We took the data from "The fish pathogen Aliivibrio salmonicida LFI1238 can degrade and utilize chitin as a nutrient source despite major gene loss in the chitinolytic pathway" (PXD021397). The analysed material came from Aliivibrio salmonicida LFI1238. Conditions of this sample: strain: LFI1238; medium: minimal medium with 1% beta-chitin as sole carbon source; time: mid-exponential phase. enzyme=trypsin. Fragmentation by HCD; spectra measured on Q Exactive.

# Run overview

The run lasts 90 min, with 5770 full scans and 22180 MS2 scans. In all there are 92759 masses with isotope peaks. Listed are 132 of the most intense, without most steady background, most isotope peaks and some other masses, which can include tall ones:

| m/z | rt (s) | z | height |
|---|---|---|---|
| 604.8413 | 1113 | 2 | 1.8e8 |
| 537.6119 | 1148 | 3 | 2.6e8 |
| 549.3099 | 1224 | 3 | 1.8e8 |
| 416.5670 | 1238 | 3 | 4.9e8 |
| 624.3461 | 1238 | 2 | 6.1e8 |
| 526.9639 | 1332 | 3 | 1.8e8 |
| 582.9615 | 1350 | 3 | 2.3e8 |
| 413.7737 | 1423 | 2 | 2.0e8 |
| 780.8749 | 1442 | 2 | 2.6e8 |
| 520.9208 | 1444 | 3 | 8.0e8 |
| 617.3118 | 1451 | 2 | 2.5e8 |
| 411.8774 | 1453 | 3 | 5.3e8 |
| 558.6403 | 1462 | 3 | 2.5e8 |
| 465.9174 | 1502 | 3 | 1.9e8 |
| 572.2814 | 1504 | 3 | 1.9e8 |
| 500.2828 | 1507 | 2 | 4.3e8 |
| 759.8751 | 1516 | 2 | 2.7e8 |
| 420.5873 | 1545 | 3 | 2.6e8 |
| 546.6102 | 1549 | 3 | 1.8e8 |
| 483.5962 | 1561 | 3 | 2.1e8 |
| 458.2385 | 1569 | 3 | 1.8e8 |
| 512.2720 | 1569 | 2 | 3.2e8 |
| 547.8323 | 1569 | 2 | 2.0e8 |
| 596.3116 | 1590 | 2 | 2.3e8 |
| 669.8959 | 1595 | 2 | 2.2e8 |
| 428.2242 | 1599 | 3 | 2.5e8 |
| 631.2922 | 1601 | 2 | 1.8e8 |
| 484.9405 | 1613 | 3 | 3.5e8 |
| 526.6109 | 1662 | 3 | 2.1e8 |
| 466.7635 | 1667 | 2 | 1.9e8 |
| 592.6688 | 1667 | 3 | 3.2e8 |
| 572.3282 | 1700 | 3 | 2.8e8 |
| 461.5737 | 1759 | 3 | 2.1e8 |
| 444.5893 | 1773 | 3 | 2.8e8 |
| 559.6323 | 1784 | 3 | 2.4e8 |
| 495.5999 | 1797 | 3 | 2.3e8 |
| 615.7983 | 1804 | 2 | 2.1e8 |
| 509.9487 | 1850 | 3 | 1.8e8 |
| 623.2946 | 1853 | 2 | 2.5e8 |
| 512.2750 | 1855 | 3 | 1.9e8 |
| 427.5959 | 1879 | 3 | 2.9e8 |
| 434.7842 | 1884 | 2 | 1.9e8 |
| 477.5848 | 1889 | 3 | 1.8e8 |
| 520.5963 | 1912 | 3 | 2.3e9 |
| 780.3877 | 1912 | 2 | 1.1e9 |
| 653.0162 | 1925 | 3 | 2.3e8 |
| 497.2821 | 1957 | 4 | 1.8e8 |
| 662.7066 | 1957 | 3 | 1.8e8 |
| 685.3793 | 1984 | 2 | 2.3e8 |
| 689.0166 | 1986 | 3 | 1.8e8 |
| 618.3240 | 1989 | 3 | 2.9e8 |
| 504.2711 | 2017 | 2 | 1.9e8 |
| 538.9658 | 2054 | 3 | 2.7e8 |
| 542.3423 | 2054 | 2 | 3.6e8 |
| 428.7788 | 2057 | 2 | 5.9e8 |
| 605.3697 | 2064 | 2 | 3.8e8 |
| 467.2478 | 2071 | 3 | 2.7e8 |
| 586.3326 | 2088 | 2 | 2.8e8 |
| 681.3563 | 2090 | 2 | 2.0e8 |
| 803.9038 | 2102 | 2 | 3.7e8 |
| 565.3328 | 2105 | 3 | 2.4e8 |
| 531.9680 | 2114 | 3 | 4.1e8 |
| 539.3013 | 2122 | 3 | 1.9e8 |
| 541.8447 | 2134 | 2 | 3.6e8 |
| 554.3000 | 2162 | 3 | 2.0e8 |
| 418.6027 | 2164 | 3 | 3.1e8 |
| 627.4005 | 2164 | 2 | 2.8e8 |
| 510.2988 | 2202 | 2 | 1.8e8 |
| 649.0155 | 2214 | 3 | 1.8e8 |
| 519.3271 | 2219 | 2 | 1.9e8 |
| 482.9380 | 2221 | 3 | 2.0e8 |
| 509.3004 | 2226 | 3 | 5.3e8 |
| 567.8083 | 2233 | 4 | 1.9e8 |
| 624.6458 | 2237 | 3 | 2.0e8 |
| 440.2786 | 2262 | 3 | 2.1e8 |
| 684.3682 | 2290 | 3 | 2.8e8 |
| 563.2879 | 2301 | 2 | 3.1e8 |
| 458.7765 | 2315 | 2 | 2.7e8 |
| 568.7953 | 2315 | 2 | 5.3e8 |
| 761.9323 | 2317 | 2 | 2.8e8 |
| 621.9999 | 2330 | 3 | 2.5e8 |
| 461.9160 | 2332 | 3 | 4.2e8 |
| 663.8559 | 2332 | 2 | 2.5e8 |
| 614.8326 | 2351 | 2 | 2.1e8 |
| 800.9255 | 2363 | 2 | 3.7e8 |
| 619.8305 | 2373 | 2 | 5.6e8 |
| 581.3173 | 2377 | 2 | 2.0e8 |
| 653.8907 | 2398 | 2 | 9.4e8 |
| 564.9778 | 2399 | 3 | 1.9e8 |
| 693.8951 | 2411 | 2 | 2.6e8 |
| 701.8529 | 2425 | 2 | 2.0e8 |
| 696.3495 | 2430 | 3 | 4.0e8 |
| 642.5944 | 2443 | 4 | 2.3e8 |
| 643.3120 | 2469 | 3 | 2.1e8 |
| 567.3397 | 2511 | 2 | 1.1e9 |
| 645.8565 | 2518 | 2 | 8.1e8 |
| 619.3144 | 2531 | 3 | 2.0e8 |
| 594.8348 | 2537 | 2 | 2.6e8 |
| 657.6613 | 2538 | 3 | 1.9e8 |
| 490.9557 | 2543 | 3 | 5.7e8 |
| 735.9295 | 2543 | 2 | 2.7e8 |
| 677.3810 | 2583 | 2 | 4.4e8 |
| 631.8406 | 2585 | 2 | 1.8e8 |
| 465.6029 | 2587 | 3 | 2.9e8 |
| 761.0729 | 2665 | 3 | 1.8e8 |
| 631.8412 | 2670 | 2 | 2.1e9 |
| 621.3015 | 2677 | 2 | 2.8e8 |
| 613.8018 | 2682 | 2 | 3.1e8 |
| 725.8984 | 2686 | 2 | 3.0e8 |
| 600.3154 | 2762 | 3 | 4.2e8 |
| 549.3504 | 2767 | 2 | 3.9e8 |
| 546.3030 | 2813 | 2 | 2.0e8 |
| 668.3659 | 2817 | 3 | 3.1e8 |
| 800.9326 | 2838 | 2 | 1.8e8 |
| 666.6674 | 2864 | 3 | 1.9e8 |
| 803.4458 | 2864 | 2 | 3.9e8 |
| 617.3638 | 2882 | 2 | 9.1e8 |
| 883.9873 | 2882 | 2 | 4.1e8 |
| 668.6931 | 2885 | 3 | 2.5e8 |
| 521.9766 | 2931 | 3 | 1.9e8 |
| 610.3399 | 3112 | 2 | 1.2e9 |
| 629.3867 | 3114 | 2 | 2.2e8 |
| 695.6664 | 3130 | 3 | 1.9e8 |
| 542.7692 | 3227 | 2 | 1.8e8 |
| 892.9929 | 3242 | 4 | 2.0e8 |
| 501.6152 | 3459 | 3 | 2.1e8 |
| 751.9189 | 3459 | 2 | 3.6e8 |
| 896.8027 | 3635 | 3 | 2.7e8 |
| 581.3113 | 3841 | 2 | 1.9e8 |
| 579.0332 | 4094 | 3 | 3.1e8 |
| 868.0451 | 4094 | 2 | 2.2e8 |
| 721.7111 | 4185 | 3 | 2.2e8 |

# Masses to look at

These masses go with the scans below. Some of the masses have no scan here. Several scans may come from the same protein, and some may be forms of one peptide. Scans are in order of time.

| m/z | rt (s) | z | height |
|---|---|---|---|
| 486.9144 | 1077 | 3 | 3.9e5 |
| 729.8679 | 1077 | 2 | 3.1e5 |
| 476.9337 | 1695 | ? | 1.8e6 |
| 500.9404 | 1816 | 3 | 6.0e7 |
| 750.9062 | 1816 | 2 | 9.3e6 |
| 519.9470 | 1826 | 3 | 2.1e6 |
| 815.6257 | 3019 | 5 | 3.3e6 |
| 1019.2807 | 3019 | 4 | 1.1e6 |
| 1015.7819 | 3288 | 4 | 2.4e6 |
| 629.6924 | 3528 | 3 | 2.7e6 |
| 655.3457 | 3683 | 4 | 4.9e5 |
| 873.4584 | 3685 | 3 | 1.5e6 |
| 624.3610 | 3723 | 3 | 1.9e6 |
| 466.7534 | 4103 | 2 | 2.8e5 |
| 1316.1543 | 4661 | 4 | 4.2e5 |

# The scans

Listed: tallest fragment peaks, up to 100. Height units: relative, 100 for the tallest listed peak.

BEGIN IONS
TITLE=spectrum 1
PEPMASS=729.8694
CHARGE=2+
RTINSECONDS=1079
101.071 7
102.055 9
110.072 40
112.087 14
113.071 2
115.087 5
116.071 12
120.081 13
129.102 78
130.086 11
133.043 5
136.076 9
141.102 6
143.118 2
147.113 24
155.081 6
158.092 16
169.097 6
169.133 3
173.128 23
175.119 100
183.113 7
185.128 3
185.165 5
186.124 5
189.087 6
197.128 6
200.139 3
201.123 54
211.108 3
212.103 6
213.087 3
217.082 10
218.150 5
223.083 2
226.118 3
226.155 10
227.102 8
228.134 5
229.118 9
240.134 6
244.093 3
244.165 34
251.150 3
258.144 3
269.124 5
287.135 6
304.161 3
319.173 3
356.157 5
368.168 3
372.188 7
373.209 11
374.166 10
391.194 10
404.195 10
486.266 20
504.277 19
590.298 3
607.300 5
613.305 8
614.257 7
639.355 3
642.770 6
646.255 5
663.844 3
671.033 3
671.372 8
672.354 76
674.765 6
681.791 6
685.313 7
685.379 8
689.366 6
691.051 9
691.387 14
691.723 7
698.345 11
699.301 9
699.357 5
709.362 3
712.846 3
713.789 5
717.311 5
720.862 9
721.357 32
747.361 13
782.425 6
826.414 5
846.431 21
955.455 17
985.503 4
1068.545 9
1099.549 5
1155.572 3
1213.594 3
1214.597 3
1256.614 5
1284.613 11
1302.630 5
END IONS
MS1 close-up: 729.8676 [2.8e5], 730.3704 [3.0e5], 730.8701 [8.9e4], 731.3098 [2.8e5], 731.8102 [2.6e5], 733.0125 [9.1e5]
Proposed sequence: DLNNRVNELSER (confidence 0.99)
Fragment annotation:
ion	m/z
y1	175.119
y2	304.161
y3	391.194
y4	504.277
y6	747.361
y7	846.431
y11^2	672.354
b2	229.118
b5	613.305
b7	826.414
b8	955.455
b9	1068.545
b10	1155.572
b11	1284.613
y1-NH3	158.092
y2-NH3	287.135
y3-NH3	374.166
y4-H2O	486.266
y8-NH3	985.503
y9-NH3	1099.549
y10-NH3	1213.594
y10-NH3^2	607.300
y11-NH3^2	663.844
b2-H2O	211.108
a2	201.123
a11	1256.614
precursor-H2O^2	720.862
precursor-NH3^2	721.357
internal SE-CO	189.087
internal LN-CO	200.139
internal SE	217.082
internal LN	228.134
internal NE	244.093
imm. E	102.055
imm. R-NH3	112.087
y10-NH3 M+1	1214.597

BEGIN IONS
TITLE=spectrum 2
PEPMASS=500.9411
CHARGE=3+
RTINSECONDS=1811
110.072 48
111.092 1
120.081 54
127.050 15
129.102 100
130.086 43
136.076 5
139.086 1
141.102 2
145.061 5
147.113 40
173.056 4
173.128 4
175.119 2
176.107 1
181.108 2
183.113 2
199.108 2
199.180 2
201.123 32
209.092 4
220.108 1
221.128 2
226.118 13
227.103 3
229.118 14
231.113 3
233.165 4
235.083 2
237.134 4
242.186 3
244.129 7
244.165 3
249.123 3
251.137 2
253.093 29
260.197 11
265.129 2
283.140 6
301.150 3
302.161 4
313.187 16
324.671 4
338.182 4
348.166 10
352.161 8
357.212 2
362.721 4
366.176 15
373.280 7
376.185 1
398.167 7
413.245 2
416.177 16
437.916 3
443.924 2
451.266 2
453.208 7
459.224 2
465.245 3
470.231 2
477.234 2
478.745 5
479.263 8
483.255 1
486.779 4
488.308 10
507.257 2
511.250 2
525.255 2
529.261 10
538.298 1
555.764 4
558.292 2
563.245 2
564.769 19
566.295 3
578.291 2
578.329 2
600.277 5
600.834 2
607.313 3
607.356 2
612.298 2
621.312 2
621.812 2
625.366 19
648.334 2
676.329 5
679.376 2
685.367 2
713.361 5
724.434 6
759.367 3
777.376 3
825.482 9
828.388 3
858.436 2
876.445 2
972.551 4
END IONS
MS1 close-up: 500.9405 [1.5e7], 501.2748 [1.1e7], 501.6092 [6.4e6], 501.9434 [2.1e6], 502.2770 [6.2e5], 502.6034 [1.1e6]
Proposed sequence: GDKDIFTVHDILK (confidence 0.99)
Fragment annotation:
ion	m/z
y1	147.113
y2	260.197
y3	373.280
y4	488.308
y5	625.366
y5^2	313.187
y6	724.434
y6^2	362.721
y7	825.482
y7^2	413.245
y8	972.551
y8^2	486.779
y10^2	600.834
b2	173.056
b3	301.150
b4	416.177
b5	529.261
b6	676.329
b7	777.376
b8	876.445
b9^2	507.257
b10^2	564.769
b11^2	621.312
y1-H2O	129.102
y1-NH3	130.086
y2-H2O	242.186
y5-H2O	607.356
b3-H2O	283.140
b4-H2O	398.167
b5-H2O	511.250
b7-H2O	759.367
b8-H2O	858.436
b10-H2O^2	555.764
a2	145.061
a6	648.334
internal TV-CO	173.128
internal TV-H2O	183.113
internal TV	201.123
internal FT-CO	221.128
internal DI	229.118
internal FT-H2O	231.113
internal VH	237.134
internal DK	244.129
internal FT	249.123
internal HD	253.093
internal TVH	338.182
internal VHD	352.161
internal KDI	357.212
internal HDI	366.176
internal DIF	376.185
internal TVHD	453.208
internal VHDI	465.245
internal DIFT	477.234
internal HDIL	479.263
imm. H	110.072
imm. F	120.081
b11^2 M+1	621.812

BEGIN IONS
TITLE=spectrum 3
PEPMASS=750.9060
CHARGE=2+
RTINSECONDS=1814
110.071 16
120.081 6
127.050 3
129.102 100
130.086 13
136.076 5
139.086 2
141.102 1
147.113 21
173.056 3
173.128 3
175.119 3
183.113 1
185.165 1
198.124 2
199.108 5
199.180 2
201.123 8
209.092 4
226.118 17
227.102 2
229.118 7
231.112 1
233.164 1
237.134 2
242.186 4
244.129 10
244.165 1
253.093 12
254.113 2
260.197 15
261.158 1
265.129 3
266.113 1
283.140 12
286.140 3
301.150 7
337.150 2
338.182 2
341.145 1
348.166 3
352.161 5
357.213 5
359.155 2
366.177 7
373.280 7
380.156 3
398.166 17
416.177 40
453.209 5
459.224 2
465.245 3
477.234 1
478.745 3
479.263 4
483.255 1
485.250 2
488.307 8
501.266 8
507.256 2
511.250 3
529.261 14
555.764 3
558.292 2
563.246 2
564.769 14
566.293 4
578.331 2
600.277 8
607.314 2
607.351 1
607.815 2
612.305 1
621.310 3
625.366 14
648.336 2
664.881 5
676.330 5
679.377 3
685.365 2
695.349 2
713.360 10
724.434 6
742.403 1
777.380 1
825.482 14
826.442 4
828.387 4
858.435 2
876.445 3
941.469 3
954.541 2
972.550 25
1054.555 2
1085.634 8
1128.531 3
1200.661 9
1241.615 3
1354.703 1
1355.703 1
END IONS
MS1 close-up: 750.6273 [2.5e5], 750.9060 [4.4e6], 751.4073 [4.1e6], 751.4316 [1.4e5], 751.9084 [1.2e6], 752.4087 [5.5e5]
Same neutral mass as scan 2, in a different charge state and at about the same time. Recurring here: that scan's y1, y2, y3, y4, y5, y6, y7 and y8.
Proposed sequence: GDKDIFTVHDILK (confidence 0.99)
Fragment annotation:
ion	m/z
y1	147.113
y2	260.197
y3	373.280
y4	488.307
y5	625.366
y6	724.434
y7	825.482
y8	972.550
y9	1085.634
y10	1200.661
y11^2	664.881
b2	173.056
b3	301.150
b4	416.177
b5	529.261
b6	676.330
b7	777.380
b8	876.445
b9^2	507.256
b10	1128.531
b10^2	564.769
b11	1241.615
b11^2	621.310
b12	1354.703
y1-H2O	129.102
y1-NH3	130.086
y2-H2O	242.186
y5-H2O	607.351
y8-H2O	954.541
b3-H2O	283.140
b4-H2O	398.166
b5-H2O	511.250
b8-H2O	858.435
b10-H2O^2	555.764
b11-H2O^2	612.305
a5	501.266
a6	648.336
internal TV-CO	173.128
internal TV-H2O	183.113
internal TV	201.123
internal DI	229.118
internal IF-CO	233.164
internal VH	237.134
internal DK	244.129
internal HD	253.093
internal IF	261.158
internal TVH	338.182
internal VHD	352.161
internal KDI	357.213
internal DKD	359.155
internal HDI	366.177
internal TVHD	453.209
internal VHDI	465.245
internal DIFT	477.234
internal HDIL	479.263
internal FTVH	485.250
imm. H	110.071
imm. F	120.081
b12 M+1	1355.703

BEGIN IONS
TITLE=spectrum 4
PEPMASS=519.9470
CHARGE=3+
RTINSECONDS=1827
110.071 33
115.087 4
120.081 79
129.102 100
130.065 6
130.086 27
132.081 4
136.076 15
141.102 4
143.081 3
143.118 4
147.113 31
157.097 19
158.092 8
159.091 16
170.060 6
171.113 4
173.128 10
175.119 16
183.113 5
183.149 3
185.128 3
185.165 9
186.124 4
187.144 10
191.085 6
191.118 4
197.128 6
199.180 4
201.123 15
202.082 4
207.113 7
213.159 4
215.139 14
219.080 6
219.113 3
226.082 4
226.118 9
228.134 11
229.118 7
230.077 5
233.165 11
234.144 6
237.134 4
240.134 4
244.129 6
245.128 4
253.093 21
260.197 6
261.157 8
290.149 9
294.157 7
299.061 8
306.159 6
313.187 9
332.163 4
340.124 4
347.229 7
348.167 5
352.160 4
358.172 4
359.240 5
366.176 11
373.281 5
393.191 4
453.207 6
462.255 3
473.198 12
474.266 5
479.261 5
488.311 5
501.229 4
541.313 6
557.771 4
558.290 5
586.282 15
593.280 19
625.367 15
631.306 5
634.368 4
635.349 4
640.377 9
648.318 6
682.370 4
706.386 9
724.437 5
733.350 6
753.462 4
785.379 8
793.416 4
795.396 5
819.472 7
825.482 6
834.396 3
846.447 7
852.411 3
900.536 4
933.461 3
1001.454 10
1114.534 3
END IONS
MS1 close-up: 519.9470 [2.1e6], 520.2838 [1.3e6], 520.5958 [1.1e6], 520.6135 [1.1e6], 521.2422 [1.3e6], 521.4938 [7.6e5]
Relative to scan 2, this peptide measures about 57.02 Da heavier. The peaks in common include scan 2's y1, y2, y3, y4, y5, y5^2, y6 and y7. Moved by the same mass: that scan's b2 to 230.077, b3 to 358.172, b4 to 473.198, b5 to 586.282, b6 to 733.350.
Proposed sequence: (+57.02)-GDKDIFTVHDILK (confidence 0.65); alternatively something unlisted (confidence 0.35)
Fragment annotation:
ion	m/z
y1	147.113
y2	260.197
y3	373.281
y3^2	187.144
y4	488.311
y5	625.367
y5^2	313.187
y6	724.437
y7	825.482
b2	230.077
b3	358.172
b4	473.198
b5	586.282
b6	733.350
b7	834.396
b8	933.461
b10^2	593.280
y1-H2O	129.102
y1-NH3	130.086
a2	202.082
a5	558.290
internal VHD	352.160
internal HDI	366.176
internal TVHD	453.207
internal HDIL	479.261
imm. H	110.071
imm. F	120.081

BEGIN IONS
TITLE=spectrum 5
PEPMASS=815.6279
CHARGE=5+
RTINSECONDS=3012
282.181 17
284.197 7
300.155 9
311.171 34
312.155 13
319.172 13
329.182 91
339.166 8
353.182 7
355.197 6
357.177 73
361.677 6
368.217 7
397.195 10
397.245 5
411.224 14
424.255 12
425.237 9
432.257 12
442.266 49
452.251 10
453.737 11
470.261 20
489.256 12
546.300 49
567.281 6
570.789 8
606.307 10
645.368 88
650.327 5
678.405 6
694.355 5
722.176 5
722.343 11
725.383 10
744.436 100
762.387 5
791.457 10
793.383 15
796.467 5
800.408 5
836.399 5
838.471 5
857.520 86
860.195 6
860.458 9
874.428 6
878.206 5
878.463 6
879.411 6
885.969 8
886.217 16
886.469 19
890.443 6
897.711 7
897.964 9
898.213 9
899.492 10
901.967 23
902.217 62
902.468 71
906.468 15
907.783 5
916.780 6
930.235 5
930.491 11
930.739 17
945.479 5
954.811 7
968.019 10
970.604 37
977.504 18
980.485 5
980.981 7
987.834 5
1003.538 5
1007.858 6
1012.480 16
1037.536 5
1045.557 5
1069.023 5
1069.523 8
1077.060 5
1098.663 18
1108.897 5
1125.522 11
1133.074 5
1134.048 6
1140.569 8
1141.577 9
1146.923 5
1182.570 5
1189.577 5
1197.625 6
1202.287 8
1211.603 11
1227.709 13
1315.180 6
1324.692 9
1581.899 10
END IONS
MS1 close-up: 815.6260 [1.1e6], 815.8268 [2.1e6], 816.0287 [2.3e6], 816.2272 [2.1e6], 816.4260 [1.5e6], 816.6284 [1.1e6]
Proposed sequence: GEGIIPALESSHALAYALQM(+15.99)AHSEPEKEQLLVVNLSGR (confidence 0.98)
Fragment annotation:
ion	m/z
y3	319.172
y4	432.257
y5	546.300
y6	645.368
y7	744.436
y8	857.520
y9	970.604
y10	1098.663
y11	1227.709
y12^2	678.405
y14	1581.899
y14^2	791.457
y16^2	899.492
y17^2	968.019
y18^2	1003.538
y19^2	1077.060
y21^2	1197.625
y33^3	1202.287
b4	357.177
b5	470.261
b4-H2O	339.166
b5-H2O	452.251
a4	329.182
a5	442.266
internal IPA	282.181
internal GII	284.197
internal EGI	300.155
internal PEK	355.197
internal PALE	411.224
internal PEKEQL	725.383

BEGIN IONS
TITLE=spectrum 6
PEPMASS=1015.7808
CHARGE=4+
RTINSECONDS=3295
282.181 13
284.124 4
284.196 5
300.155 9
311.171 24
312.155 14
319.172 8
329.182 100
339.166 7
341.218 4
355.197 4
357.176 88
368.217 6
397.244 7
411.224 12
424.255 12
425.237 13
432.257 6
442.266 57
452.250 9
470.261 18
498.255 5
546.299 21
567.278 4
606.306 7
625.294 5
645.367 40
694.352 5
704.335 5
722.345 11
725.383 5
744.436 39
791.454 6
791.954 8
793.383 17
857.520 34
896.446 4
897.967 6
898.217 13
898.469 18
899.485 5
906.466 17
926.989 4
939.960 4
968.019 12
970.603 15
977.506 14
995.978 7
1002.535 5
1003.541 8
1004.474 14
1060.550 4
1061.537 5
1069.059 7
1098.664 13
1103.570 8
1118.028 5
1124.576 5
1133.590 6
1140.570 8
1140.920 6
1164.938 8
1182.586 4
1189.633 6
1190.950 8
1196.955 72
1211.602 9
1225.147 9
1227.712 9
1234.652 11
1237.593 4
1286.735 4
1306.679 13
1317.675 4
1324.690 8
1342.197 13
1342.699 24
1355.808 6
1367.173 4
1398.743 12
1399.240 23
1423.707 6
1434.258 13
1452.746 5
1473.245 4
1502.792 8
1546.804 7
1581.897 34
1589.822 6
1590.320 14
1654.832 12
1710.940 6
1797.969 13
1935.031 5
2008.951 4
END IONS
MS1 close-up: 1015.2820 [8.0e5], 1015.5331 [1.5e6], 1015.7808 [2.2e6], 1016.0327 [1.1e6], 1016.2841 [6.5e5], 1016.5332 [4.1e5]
Proposed sequence: GEGIIPALESSHALAYALQMAHSEPEKEQLLVVNLSGR selected as M+2 (confidence 0.99)
Fragment annotation:
ion	m/z
y3	319.172
y4	432.257
y5	546.299
y6	645.367
y7	744.436
y8	857.520
y9	970.603
y10	1098.664
y11	1227.712
y12	1355.808
y14	1581.897
y14^2	791.454
y15	1710.940
y16	1797.969
y16^2	899.485
y17	1935.031
y17^2	968.019
y18^2	1003.541
y19^2	1069.059
y21^2	1189.633
y22^2	1225.147
y23^2	1306.679
y24^2	1342.197
y25^2	1398.743
y26^2	1434.258
y27^2	1502.792
y29^2	1589.822
y31^3	1140.920
y33^3	1196.955
y34^3	1234.652
b4	357.176
b5	470.261
y19-NH3^2	1060.550
y20-NH3^2	1124.576
b4-H2O	339.166
b5-H2O	452.250
a4	329.182
a5	442.266
internal IPA	282.181
internal GII	284.196
internal EGI	300.155
internal PEK	355.197
internal PALE	411.224
internal PALES	498.255
internal PEKEQL	725.383
y14^2 M+1	791.954
y24^2 M+1	1342.699
y25^2 M+1	1399.240
y29^2 M+1	1590.320

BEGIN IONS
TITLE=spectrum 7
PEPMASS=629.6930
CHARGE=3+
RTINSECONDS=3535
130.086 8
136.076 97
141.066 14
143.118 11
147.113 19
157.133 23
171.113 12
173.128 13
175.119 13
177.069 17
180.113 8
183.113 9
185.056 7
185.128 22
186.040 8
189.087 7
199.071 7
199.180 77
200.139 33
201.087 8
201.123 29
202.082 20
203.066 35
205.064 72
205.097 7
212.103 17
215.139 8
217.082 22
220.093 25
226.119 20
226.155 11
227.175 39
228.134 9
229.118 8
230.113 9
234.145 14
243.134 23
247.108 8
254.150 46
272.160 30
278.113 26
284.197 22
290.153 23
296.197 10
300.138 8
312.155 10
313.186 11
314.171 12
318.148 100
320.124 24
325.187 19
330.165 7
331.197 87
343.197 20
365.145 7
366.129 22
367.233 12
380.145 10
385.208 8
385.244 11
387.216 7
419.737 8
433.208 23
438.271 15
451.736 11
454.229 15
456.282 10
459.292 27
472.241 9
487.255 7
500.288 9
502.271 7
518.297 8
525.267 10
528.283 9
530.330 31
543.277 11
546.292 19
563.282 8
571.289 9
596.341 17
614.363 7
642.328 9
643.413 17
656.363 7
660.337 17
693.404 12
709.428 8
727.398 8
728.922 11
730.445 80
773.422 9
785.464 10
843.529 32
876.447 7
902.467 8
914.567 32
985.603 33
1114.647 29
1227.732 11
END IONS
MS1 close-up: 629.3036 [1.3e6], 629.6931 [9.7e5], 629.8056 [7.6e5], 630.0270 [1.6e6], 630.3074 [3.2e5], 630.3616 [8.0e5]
Proposed sequence: M(+15.99)GLLASALEAAISLAKPSK (confidence 0.99)
Fragment annotation:
ion	m/z
y1	147.113
y2	234.145
y3	331.197
y4	459.292
y5	530.330
y6	643.413
y7	730.445
y8	843.529
y9	914.567
y10	985.603
y11	1114.647
y12	1227.732
y12^2	614.363
y14^2	693.404
y15^2	728.922
y16^2	785.464
b2	205.064
b3	318.148
b5	502.271
b7	660.337
b8	773.422
b9	902.467
y1-NH3	130.086
y3-H2O	313.186
y3-NH3	314.171
b2-CH4SO	141.066
b3-CH4SO	254.150
b3-H2O	300.138
b4-CH4SO	367.233
b5-CH4SO	438.271
b6-H2O	571.289
b7-CH4SO	596.341
b7-H2O	642.328
b8-CH4SO	709.428
a2	177.069
a3	290.153
internal ASA-H2O	212.103
internal ASA	230.113
internal LAS	272.160
internal GLL	284.197
internal LASA	343.197
internal ALEA	385.208
internal LLAS	385.244

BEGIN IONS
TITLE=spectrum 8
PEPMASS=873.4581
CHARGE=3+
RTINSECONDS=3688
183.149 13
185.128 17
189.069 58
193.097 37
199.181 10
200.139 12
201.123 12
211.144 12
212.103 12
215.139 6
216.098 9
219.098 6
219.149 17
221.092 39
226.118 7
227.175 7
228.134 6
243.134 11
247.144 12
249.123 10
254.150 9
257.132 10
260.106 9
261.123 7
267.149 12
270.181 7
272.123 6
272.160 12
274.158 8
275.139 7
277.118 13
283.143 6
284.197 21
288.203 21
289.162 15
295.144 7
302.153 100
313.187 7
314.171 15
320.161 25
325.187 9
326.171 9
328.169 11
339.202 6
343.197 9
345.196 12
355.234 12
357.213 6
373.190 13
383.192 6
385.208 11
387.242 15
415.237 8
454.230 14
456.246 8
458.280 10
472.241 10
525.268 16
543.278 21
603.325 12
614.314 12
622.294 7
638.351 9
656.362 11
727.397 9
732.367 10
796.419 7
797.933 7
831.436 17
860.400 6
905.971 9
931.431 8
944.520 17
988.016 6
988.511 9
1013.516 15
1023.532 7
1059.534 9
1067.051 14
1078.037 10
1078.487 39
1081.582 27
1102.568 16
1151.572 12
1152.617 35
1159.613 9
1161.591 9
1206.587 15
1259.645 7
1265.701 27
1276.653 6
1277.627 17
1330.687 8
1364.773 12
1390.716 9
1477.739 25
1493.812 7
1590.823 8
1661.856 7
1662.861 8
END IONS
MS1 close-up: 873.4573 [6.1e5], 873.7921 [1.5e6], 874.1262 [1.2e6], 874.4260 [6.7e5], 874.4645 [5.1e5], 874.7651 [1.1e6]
Proposed sequence: MGLLASALEAAISLAKPSKTEESTAE (confidence 0.99)
Fragment annotation:
ion	m/z
y2	219.098
y10	1078.487
y11	1206.587
y12	1277.627
y13	1390.716
y14	1477.739
y15	1590.823
y16	1661.856
y16^2	831.436
y19^2	988.016
y20^2	1023.532
y21^2	1067.051
y22^2	1102.568
b2	189.069
b3	302.153
b4	415.237
a3	274.158
a4	387.242
internal LAS-H2O	254.150
internal EAA	272.123
internal LAS	272.160
internal GLL	284.197
internal KPS	313.187
internal ALE	314.171
internal LASA	343.197
internal GLLA	355.234
internal ALEA	385.208
internal PSKTE	543.278
y19^2 M+1	988.511
y16 M+1	1662.861
Probably co-isolated: GYVFESQTDTEVIAHLVEWELR [z=3] - b2 221.092, y2 288.203, b3 320.161, y4 603.325, y5 732.367, y7 944.520, y8 1081.582, y9 1152.617, y10 1265.701, y11 1364.773, y12 1493.812

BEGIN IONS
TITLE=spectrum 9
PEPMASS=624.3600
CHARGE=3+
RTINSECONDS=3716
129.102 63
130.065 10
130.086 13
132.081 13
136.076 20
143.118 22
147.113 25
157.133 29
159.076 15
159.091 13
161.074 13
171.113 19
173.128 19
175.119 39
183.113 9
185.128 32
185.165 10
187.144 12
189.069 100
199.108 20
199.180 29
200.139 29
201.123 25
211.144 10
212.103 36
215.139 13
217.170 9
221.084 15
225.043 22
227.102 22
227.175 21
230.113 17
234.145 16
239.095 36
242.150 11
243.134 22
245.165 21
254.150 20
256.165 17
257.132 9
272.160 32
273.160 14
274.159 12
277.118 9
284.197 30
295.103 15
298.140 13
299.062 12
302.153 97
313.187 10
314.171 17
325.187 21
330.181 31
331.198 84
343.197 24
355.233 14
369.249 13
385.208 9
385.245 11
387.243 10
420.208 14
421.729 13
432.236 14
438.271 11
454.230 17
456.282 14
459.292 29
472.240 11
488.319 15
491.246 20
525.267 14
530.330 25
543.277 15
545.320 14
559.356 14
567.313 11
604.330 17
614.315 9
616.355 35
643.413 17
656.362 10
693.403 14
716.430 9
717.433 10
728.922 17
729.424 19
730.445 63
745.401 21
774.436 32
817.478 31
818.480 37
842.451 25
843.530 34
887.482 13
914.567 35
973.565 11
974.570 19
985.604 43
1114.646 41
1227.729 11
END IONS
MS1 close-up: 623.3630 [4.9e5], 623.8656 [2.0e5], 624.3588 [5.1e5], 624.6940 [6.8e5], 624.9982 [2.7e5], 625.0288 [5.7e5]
Against scan 7, this peptide measures about 16.00 Da lighter. Shared peaks include that scan's y7, y8, y9, y10, y11, y12, y14^2 and y15^2. Shifted by that mass: scan 7's b2 to 189.069, b3 to 302.153.
Proposed sequence: MGLLASALEAAISLAKPSK (confidence 0.99)
Fragment annotation:
ion	m/z
y1	147.113
y2	234.145
y3	331.198
y4	459.292
y5	530.330
y6	643.413
y7	730.445
y8	843.530
y9	914.567
y10	985.604
y11	1114.646
y12	1227.729
y14^2	693.403
y15^2	728.922
b2	189.069
b3	302.153
y1-H2O	129.102
y1-NH3	130.086
y3-H2O	313.187
y3-NH3	314.171
a2	161.074
a3	274.159
internal ASA-H2O	212.103
internal ASA	230.113
internal LAS-H2O	254.150
internal AAI	256.165
internal LAS	272.160
internal GLL	284.197
internal LASA	343.197
internal GLLA	355.233
internal ALEA	385.208
internal LLAS	385.245
y15^2 M+1	729.424

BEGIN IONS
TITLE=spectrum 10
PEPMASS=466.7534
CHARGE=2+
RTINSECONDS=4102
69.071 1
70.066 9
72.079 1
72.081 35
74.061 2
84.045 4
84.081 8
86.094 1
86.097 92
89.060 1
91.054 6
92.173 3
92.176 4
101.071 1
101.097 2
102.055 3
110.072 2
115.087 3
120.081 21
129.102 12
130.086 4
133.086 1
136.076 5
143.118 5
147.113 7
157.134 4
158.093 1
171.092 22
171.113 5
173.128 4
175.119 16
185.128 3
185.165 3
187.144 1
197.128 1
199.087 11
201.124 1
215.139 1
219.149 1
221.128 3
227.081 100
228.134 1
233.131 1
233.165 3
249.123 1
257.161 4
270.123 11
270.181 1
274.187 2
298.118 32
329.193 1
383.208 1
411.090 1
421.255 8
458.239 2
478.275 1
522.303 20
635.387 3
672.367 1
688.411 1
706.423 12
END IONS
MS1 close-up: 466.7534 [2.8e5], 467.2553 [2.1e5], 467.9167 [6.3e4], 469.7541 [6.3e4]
Proposed sequence: not identified

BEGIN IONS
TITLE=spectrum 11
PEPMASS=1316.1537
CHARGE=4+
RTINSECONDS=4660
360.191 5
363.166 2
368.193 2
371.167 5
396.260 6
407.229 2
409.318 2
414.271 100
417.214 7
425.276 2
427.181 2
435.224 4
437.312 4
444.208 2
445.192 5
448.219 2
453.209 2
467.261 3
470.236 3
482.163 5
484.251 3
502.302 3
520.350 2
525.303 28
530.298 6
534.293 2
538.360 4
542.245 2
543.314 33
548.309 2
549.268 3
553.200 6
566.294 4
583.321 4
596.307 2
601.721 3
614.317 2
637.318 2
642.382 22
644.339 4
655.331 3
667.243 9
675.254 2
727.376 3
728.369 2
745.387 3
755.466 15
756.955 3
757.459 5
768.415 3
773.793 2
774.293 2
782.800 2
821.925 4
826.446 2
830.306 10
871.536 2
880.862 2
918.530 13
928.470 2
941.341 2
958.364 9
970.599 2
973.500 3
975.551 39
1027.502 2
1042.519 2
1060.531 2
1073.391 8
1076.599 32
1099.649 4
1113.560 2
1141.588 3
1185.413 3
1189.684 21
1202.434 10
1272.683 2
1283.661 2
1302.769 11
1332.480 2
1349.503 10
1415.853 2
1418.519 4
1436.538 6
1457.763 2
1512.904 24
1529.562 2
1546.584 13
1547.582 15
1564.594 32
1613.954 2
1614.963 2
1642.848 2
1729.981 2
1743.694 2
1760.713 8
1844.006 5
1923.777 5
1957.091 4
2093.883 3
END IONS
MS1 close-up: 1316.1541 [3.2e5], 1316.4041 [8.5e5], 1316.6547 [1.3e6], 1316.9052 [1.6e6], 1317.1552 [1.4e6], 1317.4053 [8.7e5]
Proposed sequence: unassigned

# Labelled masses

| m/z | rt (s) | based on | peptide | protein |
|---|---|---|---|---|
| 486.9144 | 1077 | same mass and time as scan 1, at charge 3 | DLNNRVNELSER | Cell division protein ZapA (B6EKP4) |
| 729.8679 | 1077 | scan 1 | DLNNRVNELSER | Cell division protein ZapA (B6EKP4) |
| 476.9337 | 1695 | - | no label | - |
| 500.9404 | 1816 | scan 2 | GDKDIFTVHDILK | trpB |
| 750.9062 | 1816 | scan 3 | GDKDIFTVHDILK | trpB |
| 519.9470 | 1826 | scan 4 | (+57.02)-GDKDIFTVHDILK (uncertain) | trpB, if the peptide is right |
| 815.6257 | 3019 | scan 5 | GEGIIPALESSHALAYALQM(+15.99)AHSEPEKEQLLVVNLSGR | trpB |
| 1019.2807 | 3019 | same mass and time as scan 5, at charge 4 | GEGIIPALESSHALAYALQM(+15.99)AHSEPEKEQLLVVNLSGR | trpB |
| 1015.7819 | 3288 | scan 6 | GEGIIPALESSHALAYALQMAHSEPEKEQLLVVNLSGR selected as M+2 | trpB |
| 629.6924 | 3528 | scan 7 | M(+15.99)GLLASALEAAISLAKPSK | Cell division protein ZapA (B6EKP4) |
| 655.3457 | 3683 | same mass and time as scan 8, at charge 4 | MGLLASALEAAISLAKPSKTEESTAE | Cell division protein ZapA (B6EKP4) |
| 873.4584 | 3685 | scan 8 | MGLLASALEAAISLAKPSKTEESTAE | Cell division protein ZapA (B6EKP4) |
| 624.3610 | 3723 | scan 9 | MGLLASALEAAISLAKPSK | Cell division protein ZapA (B6EKP4) |
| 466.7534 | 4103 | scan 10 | no label | - |
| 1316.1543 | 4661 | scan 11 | no label | - |

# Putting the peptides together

- Scans 1, 7, 8 and 9: 3 peptides of Cell division protein ZapA (VSAL_I2540, B6EKP4). These scans cover residues 38-49 and 88-113 of its 113 residues.
- Scans 2, 3, 5 and 6: 2 peptides of Tryptophan synthase beta chain (trpB, B6EJA3). These scans cover residues 341-391 of its 396 residues. Scan 4 may belong here too.